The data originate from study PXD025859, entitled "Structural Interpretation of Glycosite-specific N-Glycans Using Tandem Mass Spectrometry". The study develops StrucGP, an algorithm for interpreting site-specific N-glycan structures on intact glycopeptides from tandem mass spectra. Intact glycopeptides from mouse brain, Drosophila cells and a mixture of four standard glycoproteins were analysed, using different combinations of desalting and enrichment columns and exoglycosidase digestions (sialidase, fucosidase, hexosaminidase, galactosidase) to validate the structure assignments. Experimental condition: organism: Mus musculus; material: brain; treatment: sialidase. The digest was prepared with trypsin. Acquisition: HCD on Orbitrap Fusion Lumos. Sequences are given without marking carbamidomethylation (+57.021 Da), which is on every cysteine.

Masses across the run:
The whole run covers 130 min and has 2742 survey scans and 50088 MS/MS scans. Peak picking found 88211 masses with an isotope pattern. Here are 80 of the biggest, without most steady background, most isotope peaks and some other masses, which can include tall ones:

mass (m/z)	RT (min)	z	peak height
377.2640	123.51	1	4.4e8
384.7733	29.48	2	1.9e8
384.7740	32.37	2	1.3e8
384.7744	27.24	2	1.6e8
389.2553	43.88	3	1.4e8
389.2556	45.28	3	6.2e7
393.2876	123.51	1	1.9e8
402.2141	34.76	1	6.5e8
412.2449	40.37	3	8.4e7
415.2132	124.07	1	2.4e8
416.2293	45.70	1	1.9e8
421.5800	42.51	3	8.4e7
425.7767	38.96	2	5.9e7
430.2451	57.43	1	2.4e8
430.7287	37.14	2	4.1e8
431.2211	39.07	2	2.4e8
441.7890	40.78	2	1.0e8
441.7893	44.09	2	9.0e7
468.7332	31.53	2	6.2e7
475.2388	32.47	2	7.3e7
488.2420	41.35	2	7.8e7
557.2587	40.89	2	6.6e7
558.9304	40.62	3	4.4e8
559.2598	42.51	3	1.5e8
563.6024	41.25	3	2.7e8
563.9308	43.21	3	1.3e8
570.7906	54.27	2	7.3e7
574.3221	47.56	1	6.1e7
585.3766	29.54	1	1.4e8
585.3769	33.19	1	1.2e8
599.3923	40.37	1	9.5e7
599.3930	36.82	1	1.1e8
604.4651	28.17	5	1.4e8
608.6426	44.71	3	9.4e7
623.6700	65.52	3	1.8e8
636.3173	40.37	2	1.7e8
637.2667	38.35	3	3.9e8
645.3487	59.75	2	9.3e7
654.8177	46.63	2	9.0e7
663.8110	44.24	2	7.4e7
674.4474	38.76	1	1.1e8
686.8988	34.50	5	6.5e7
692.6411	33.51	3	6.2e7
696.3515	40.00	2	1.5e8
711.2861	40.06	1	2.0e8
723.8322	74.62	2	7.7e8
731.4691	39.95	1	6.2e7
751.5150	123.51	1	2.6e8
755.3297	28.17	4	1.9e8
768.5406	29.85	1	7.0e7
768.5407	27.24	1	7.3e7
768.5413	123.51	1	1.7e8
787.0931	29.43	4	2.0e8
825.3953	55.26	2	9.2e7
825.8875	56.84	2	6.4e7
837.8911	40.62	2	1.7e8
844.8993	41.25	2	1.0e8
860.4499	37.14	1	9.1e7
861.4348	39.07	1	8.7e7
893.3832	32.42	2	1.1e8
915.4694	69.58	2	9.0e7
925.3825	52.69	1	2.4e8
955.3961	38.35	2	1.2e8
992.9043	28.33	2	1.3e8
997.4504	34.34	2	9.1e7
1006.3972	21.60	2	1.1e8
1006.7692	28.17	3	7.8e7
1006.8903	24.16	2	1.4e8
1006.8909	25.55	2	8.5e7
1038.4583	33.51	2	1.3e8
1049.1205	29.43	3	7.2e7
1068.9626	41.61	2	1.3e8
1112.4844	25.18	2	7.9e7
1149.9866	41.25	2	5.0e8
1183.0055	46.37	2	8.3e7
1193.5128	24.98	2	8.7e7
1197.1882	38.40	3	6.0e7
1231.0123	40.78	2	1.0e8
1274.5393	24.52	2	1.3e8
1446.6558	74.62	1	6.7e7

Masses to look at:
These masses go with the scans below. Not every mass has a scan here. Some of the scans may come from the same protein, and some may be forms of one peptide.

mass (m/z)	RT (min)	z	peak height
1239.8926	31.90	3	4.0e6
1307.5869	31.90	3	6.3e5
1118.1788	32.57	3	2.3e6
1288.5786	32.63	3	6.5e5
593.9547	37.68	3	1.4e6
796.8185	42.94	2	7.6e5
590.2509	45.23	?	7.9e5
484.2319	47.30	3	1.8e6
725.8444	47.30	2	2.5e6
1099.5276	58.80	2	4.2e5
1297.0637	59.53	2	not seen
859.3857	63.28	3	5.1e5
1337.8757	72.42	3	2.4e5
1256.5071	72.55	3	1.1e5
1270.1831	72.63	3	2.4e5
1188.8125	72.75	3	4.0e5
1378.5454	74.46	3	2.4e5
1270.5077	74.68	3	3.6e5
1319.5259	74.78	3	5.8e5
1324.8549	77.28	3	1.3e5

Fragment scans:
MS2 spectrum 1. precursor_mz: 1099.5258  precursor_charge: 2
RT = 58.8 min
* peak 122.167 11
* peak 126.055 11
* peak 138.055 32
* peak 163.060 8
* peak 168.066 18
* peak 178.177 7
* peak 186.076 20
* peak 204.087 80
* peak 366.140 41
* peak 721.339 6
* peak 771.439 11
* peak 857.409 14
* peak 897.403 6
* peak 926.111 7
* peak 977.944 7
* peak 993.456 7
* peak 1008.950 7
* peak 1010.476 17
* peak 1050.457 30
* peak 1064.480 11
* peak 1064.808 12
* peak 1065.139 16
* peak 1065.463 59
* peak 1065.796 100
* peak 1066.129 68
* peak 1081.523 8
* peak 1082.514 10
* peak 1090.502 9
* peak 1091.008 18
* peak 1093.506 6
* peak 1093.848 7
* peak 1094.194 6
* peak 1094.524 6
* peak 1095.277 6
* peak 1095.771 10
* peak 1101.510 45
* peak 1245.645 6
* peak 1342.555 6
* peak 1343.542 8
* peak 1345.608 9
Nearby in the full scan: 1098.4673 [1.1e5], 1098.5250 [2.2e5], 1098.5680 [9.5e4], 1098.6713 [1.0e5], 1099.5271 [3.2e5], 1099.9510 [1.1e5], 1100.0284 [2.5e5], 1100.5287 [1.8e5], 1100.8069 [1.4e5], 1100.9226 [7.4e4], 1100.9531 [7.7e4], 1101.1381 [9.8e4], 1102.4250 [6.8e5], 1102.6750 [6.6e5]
Ion assignments: -
Putative peptide: unassigned

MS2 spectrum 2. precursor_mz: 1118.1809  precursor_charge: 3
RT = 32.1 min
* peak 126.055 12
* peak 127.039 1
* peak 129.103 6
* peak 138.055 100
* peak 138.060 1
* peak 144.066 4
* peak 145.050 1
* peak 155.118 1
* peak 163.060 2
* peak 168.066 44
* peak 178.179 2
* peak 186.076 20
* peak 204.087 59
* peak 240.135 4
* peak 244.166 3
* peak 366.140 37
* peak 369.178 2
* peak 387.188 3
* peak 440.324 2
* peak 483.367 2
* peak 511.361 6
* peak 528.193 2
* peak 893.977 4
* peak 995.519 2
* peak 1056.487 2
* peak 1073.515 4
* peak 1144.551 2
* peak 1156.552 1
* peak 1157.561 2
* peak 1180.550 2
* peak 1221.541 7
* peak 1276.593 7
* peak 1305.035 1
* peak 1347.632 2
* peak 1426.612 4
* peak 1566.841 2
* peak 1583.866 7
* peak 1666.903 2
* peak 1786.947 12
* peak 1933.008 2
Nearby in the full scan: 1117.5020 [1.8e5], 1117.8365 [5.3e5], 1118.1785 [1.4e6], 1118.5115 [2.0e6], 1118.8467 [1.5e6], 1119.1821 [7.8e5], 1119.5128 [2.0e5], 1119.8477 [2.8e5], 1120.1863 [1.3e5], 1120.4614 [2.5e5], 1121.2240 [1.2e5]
Ion assignments: -
Putative peptide: unassigned

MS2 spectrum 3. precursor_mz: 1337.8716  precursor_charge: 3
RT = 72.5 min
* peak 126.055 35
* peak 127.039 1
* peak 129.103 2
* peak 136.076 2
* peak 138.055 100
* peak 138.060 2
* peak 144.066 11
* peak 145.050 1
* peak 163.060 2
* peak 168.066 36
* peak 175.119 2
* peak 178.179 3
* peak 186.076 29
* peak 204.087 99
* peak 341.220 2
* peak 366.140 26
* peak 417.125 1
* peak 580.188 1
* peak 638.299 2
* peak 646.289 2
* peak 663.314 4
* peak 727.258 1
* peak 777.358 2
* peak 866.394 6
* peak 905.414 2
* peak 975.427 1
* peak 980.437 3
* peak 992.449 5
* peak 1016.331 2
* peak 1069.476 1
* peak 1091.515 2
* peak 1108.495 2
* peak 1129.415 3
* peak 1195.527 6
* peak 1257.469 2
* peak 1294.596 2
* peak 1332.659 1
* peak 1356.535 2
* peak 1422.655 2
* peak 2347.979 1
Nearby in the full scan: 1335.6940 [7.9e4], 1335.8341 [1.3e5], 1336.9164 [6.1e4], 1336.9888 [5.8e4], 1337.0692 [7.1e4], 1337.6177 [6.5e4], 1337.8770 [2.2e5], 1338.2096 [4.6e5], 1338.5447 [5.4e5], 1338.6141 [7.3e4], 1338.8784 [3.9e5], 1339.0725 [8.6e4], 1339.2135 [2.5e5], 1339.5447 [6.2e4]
Ion assignments: -
Putative peptide: not identified

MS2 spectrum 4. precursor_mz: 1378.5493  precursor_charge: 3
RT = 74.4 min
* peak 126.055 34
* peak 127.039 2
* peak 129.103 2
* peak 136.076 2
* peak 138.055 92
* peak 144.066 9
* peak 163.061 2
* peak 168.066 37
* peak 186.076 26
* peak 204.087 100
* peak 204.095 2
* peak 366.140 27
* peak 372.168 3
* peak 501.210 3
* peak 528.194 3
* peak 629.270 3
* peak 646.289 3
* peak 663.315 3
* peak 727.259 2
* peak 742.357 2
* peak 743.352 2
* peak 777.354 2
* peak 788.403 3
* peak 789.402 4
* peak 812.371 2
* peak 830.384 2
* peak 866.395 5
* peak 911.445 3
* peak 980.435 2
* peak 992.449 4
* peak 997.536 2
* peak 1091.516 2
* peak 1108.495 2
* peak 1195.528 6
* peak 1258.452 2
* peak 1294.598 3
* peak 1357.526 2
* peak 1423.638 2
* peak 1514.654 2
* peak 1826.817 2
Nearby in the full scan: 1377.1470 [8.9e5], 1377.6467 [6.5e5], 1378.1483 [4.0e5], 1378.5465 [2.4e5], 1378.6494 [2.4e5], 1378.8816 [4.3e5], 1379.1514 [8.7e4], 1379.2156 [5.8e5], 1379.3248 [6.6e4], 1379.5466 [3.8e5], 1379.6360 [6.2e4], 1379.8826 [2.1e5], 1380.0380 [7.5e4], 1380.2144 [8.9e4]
Ion assignments:
y6 663.315
y7 777.354
y10 992.449
y1-H2O 129.103
y6-NH3 646.289
y8-H2O 830.384
HexNAc fragment 138.055
HexNAc fragment 144.066
HexNAc-2H2O 168.066
HexNAc-H2O 186.076
HexNAc 204.087
HexHexNAc 366.140
Hex2HexNAc 528.194
Y0 1091.516
Y1 1294.598
Putative peptide: VSGANPMSSNK with an N-glycan of about 3042 Da, composition not settled
Estimated confidence: 0.90
Source protein: Thy-1 membrane glycoprotein (Thy1, P01831)

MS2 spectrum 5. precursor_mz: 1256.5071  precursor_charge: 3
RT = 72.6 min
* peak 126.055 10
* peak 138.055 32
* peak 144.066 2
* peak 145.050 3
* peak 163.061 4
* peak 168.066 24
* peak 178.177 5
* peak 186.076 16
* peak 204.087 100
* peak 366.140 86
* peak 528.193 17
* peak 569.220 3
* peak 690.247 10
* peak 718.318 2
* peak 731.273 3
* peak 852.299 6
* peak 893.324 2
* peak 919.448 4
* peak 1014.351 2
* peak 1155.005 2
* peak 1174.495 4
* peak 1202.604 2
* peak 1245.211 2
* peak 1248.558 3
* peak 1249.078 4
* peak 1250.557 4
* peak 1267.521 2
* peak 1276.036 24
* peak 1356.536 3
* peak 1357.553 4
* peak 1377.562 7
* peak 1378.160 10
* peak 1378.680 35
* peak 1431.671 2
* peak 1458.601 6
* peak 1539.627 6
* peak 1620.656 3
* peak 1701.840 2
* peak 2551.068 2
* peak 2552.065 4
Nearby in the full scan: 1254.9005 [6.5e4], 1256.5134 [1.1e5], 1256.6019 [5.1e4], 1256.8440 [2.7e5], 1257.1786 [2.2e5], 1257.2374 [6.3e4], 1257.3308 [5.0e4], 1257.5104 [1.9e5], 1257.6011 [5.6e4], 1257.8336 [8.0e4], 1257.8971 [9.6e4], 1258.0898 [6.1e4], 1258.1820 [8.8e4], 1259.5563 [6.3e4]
Ion assignments: -
Putative peptide: no confident match

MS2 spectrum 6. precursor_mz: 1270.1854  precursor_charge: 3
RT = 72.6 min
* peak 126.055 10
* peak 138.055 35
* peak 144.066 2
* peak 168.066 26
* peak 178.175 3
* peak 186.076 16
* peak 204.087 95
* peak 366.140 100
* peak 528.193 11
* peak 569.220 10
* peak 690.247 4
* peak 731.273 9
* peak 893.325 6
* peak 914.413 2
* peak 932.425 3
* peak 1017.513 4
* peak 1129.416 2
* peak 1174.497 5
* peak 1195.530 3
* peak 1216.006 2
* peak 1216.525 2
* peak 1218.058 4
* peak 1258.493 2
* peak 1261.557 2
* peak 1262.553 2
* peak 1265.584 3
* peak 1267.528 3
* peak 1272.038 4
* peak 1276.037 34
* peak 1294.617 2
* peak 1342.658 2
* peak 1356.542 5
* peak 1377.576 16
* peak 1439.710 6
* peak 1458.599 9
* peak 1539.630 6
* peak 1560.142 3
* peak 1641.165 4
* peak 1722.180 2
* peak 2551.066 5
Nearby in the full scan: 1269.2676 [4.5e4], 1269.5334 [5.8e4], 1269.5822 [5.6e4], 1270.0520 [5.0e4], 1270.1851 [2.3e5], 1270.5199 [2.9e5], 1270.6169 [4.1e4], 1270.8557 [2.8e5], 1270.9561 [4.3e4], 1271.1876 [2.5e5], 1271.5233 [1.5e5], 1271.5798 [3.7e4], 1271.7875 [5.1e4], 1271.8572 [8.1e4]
Ion assignments: -
Putative peptide: no peptide assigned

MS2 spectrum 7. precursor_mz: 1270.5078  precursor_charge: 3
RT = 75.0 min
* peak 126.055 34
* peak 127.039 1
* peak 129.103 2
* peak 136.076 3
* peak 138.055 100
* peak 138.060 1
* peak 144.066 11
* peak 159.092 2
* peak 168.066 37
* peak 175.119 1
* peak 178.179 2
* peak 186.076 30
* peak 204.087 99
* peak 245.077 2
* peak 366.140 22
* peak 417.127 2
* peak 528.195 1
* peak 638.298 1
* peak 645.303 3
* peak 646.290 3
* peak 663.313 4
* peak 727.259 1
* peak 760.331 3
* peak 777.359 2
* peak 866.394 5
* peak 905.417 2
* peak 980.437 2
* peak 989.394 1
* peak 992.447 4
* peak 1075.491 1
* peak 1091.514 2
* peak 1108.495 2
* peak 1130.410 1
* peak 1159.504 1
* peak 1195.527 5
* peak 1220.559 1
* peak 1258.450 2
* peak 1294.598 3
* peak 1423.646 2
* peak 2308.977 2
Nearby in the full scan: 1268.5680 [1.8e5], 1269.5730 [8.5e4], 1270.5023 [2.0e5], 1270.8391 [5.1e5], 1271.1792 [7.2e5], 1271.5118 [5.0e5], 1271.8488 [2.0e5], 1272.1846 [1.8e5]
Ion assignments:
y6 663.313
y7 777.359
y9 905.417
y10 992.447
y1-H2O 129.103
y6-H2O 645.303
y6-NH3 646.290
y7-NH3 760.331
HexNAc fragment 138.055
HexNAc fragment 144.066
HexNAc-2H2O 168.066
HexNAc-H2O 186.076
HexNAc 204.087
HexHexNAc 366.140
Hex2HexNAc 528.195
Y0 1091.514
Y1 1294.598
Putative peptide: VSGANPMSSN[Glycan:HexNAc7Hex8]K
Estimated confidence: 0.90
Source protein: Thy-1 membrane glycoprotein (Thy1, P01831)

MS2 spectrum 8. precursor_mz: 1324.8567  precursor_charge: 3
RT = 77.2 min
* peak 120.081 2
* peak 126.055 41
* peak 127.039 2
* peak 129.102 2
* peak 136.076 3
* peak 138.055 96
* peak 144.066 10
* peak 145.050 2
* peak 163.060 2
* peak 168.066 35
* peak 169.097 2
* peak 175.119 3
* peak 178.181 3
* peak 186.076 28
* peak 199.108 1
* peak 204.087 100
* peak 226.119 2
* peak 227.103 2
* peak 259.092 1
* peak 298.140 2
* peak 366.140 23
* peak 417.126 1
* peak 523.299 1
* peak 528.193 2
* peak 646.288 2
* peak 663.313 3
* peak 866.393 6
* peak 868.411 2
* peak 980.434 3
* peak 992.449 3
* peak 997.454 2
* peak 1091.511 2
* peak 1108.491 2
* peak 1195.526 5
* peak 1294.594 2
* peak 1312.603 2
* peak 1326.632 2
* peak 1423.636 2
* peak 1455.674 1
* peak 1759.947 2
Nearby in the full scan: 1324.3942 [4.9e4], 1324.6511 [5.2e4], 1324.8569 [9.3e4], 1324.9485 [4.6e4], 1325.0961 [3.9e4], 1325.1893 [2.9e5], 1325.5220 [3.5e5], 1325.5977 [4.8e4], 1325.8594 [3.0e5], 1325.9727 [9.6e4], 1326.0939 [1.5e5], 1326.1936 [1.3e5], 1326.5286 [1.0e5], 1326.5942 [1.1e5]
Ion assignments:
y6 663.313
y10 992.449
y1-H2O 129.102
y6-NH3 646.288
b2-H2O 169.097
b3-H2O 226.119
HexNAc fragment 138.055
HexNAc fragment 144.066
HexNAc-2H2O 168.066
HexNAc-H2O 186.076
HexNAc 204.087
HexHexNAc 366.140
Hex2HexNAc 528.193
Y0 1091.511
Y1 1294.594
Putative peptide: VSGANPMSSN[Glycan:HexNAc7Hex9]K with an M+1 precursor
Estimated confidence: 0.90
Source protein: Thy-1 membrane glycoprotein (Thy1, P01831)

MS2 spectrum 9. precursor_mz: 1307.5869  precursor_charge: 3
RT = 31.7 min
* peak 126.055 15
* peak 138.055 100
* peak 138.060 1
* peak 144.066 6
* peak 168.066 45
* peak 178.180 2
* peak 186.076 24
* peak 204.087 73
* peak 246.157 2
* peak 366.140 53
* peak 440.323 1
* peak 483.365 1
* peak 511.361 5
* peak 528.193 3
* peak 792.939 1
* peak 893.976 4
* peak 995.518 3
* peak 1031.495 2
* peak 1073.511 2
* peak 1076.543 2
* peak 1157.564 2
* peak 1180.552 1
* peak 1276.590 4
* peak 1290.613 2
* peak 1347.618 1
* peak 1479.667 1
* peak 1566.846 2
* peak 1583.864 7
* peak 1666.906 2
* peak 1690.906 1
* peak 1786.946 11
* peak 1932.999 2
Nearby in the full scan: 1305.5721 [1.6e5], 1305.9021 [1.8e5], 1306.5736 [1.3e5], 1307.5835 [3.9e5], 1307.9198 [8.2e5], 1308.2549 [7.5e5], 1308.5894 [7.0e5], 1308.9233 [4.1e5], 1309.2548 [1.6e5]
Ion assignments: -
Putative peptide: no confident match

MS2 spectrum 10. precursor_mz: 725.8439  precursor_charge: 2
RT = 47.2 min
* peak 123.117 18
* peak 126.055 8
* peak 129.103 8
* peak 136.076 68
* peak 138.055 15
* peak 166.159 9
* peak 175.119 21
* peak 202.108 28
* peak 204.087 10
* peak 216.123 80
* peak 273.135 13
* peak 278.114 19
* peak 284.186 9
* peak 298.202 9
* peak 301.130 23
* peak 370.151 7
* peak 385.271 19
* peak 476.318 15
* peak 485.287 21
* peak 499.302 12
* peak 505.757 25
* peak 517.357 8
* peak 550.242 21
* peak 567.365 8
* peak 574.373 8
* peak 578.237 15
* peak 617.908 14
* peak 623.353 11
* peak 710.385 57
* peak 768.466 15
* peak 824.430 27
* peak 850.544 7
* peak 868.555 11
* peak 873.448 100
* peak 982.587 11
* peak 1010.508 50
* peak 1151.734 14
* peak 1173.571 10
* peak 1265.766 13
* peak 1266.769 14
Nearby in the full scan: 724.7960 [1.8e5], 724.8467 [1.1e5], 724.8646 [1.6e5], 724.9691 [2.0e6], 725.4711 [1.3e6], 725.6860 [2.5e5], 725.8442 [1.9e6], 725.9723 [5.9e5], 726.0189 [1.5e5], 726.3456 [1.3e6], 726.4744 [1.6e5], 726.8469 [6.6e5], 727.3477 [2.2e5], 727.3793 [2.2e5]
Ion assignments:
y1 175.119
y5 623.353
y6 710.385
y7 873.448
y8 1010.508
y8^2+ 505.757
y9 1173.571
b3 278.114
b5 578.237
a5 550.242
internal YH-CO 273.135
internal YH 301.130
Imm-Y 136.076
Putative peptide: GGYYHYSYSVVR
Estimated confidence: 0.99
Source protein: NADH dehydrogenase [ubiquinone] iron-sulfur protein 7, mitochondrial (Ndufs7, Q9DC70)

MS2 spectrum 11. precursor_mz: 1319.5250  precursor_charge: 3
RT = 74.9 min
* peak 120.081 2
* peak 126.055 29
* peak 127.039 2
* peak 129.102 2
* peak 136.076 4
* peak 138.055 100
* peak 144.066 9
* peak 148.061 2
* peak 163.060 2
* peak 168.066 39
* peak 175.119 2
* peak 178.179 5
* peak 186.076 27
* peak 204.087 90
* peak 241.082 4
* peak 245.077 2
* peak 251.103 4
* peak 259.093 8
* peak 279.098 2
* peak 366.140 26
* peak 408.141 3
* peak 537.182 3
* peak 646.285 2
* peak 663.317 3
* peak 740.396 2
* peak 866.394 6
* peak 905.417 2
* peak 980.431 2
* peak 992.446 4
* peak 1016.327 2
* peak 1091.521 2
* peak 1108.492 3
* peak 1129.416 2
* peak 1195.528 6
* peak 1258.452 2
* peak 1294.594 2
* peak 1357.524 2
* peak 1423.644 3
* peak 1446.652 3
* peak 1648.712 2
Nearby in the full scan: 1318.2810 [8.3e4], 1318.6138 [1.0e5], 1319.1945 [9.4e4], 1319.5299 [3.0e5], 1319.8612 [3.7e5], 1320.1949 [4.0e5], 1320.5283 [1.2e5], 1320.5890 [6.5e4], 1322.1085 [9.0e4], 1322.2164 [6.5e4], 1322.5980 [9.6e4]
Ion assignments:
y6 663.317
y9 905.417
y10 992.446
y1-H2O 129.102
y6-NH3 646.285
HexNAc fragment 138.055
HexNAc fragment 144.066
HexNAc-2H2O 168.066
HexNAc-H2O 186.076
HexNAc 204.087
HexHexNAc 366.140
Y0 1091.521
Y1 1294.594
Putative peptide: VSGANPMSSN[Glycan:HexNAc7Hex8Fuc1]K with an M+1 precursor
Estimated confidence: 0.90
Source protein: Thy-1 membrane glycoprotein (Thy1, P01831)

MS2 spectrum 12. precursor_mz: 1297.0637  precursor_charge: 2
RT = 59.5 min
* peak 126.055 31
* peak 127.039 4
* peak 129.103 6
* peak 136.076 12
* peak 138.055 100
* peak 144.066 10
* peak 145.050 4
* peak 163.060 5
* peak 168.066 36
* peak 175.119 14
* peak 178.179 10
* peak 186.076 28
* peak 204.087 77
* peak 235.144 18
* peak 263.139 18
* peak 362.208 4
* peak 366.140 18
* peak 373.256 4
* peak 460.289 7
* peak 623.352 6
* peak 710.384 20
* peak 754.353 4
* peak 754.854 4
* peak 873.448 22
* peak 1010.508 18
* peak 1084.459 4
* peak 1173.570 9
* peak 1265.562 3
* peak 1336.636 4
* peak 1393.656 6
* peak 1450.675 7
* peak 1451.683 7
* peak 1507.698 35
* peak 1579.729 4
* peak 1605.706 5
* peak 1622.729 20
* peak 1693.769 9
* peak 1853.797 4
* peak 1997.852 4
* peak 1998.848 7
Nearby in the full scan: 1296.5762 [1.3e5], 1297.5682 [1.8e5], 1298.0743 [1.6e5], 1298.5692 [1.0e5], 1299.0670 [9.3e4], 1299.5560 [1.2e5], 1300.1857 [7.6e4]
Against scan 10, this peptide measures about 1142.44 Da heavier. Shared peaks include that scan's y1, y5, y6, y7, y8 and y9.
Ion assignments:
y1 175.119
y3 373.256
y4 460.289
y5 623.352
y6 710.384
y7 873.448
y8 1010.508
y9 1173.570
y10 1336.636
y11 1393.656
y12 1450.675
y13 1507.698
y13^2+ 754.353
y14 1622.729
y15 1693.769
y16 1853.797
y18 1997.852
b2 263.139
b3 362.208
y14-NH3 1605.706
a2 235.144
Imm-Y 136.076
y13^2+ isotope 754.854
y12 isotope 1451.683
y18 isotope 1998.848
Putative peptide: YVVSM[Oxidation]GSCAN[Deamidated]GGGYYHYSYSVVR
Estimated confidence: 0.99
Source protein: NADH dehydrogenase [ubiquinone] iron-sulfur protein 7, mitochondrial (Ndufs7, Q9DC70)

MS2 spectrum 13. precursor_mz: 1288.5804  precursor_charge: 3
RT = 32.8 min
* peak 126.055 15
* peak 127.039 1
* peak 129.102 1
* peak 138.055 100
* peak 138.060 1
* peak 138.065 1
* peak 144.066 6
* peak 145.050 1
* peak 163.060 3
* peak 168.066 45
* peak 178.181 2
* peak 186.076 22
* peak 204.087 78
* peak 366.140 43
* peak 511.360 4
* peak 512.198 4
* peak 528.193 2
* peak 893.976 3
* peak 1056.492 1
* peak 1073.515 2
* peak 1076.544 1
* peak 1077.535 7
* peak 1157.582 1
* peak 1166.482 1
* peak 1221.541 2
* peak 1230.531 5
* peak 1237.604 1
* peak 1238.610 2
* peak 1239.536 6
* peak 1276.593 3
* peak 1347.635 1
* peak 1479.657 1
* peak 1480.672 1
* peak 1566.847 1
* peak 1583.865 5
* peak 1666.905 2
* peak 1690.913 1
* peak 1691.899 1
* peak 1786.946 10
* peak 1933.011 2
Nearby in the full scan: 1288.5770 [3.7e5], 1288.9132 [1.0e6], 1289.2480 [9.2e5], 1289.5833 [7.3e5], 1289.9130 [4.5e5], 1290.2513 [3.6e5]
Ion assignments: -
Putative peptide: no reliable match

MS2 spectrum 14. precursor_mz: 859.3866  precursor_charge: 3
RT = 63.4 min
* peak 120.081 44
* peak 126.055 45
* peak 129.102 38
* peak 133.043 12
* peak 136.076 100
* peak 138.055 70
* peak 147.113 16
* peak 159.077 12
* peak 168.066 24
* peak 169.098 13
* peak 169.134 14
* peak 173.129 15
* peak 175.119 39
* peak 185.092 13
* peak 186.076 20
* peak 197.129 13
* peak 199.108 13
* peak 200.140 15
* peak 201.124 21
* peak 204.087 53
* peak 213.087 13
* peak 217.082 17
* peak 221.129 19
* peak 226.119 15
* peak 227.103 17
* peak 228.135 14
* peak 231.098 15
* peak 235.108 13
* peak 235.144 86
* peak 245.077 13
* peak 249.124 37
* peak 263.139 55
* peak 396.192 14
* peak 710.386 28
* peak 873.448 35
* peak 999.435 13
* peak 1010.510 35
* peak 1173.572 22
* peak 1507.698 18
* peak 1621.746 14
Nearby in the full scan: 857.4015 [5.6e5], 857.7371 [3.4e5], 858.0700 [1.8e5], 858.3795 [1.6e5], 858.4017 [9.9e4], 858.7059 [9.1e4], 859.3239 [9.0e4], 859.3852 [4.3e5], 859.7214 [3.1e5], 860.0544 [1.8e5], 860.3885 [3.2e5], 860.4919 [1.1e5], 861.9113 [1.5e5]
Compared with scan 10, the neutral mass is about 1125.46 Da heavier. Recurring here: scan 10's y1, y6, y7, y8 and y9.
Ion assignments:
y1 175.119
y6 710.386
y7 873.448
y8 1010.510
y9 1173.572
y13 1507.698
y14 1621.746
b2 263.139
a2 235.144
Imm-C(cam) 133.043
Imm-Y 136.076
Putative peptide: YVVSMGSCANGGGYYHYSYSVVR
Estimated confidence: 0.90
Source protein: NADH dehydrogenase [ubiquinone] iron-sulfur protein 7, mitochondrial (Ndufs7, Q9DC70)

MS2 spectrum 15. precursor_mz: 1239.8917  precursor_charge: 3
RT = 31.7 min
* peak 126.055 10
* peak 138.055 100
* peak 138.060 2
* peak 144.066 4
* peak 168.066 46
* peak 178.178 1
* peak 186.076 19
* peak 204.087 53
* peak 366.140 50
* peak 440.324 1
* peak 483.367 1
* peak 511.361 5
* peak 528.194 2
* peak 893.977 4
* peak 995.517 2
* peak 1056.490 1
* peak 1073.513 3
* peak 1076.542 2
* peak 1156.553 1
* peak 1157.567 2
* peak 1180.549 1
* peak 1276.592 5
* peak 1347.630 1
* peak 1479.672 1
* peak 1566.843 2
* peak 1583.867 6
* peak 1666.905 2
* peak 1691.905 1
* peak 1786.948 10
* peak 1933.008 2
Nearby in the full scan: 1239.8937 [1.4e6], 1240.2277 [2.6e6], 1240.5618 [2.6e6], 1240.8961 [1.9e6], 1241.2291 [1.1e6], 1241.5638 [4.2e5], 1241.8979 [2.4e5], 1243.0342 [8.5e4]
Ion assignments: -
Putative peptide: no peptide assigned

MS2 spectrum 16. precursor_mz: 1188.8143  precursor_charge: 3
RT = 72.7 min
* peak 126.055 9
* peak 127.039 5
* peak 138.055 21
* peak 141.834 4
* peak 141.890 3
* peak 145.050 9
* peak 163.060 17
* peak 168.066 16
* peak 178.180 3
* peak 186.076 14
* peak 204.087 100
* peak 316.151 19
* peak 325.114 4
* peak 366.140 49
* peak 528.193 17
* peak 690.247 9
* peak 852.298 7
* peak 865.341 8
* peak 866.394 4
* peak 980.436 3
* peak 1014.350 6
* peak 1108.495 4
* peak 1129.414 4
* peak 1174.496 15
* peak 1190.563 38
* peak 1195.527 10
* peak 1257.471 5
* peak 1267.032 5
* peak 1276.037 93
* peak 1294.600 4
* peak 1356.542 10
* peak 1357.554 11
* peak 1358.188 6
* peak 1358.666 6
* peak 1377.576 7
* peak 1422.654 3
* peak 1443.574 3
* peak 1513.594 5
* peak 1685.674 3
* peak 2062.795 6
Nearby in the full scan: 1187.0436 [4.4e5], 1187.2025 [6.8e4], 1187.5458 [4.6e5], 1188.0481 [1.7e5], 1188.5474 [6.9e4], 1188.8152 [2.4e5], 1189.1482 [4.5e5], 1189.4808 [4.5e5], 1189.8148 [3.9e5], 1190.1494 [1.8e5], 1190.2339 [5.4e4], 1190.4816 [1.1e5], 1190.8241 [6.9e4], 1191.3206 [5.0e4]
Ion assignments:
b9 1129.414
b10 1257.471
b11 1356.542
b12 1443.574
b15 1685.674
HexNAc fragment 138.055
HexNAc-2H2O 168.066
HexNAc-H2O 186.076
HexNAc 204.087
HexHexNAc 366.140
Hex2HexNAc 528.193
Y0^2+ 1174.496
Y1^2+ 1276.037
Y2^2+ 1377.576
b11 isotope 1357.554
Putative peptide: DEGDYFCELQVSGANPMSSNK plus an N-glycan near 1216 Da; its composition is open
Estimated confidence: 0.90
Source protein: Thy-1 membrane glycoprotein (Thy1, P01831)

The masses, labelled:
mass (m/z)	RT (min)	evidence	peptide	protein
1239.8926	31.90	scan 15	unknown	-
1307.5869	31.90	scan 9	unknown	-
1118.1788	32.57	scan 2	unknown	-
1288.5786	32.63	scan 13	unknown	-
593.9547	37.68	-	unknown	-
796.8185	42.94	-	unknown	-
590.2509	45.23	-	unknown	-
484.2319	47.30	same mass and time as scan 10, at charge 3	GGYYHYSYSVVR	Ndufs7
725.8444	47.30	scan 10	GGYYHYSYSVVR	Ndufs7
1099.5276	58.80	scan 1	unknown	-
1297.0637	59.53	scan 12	YVVSM[Oxidation]GSCAN[Deamidated]GGGYYHYSYSVVR	Ndufs7
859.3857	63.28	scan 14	YVVSMGSCANGGGYYHYSYSVVR	Ndufs7
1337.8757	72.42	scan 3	unknown	-
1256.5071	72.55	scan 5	unknown	-
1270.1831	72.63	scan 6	unknown	-
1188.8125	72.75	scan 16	DEGDYFCELQVSGANPMSSNK plus an N-glycan near 1216 Da; its composition is open	Thy1
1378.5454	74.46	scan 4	VSGANPMSSNK with an N-glycan of about 3042 Da, composition not settled	Thy1
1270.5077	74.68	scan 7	VSGANPMSSN[Glycan:HexNAc7Hex8]K	Thy1
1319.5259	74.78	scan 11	VSGANPMSSN[Glycan:HexNAc7Hex8Fuc1]K with an M+1 precursor	Thy1
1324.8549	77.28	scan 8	VSGANPMSSN[Glycan:HexNAc7Hex9]K with an M+1 precursor	Thy1

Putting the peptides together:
- Scans 4, 7, 8, 11 and 16: 2 peptides of Thy-1 membrane glycoprotein (Thy1, P01831). These scans cover residues 99-119 of its 162 residues.
- Scans 10, 12 and 14: 2 peptides of NADH dehydrogenase [ubiquinone] iron-sulfur protein 7, mitochondrial (Ndufs7, Q9DC70). These scans cover residues 157-179 of its 224 residues.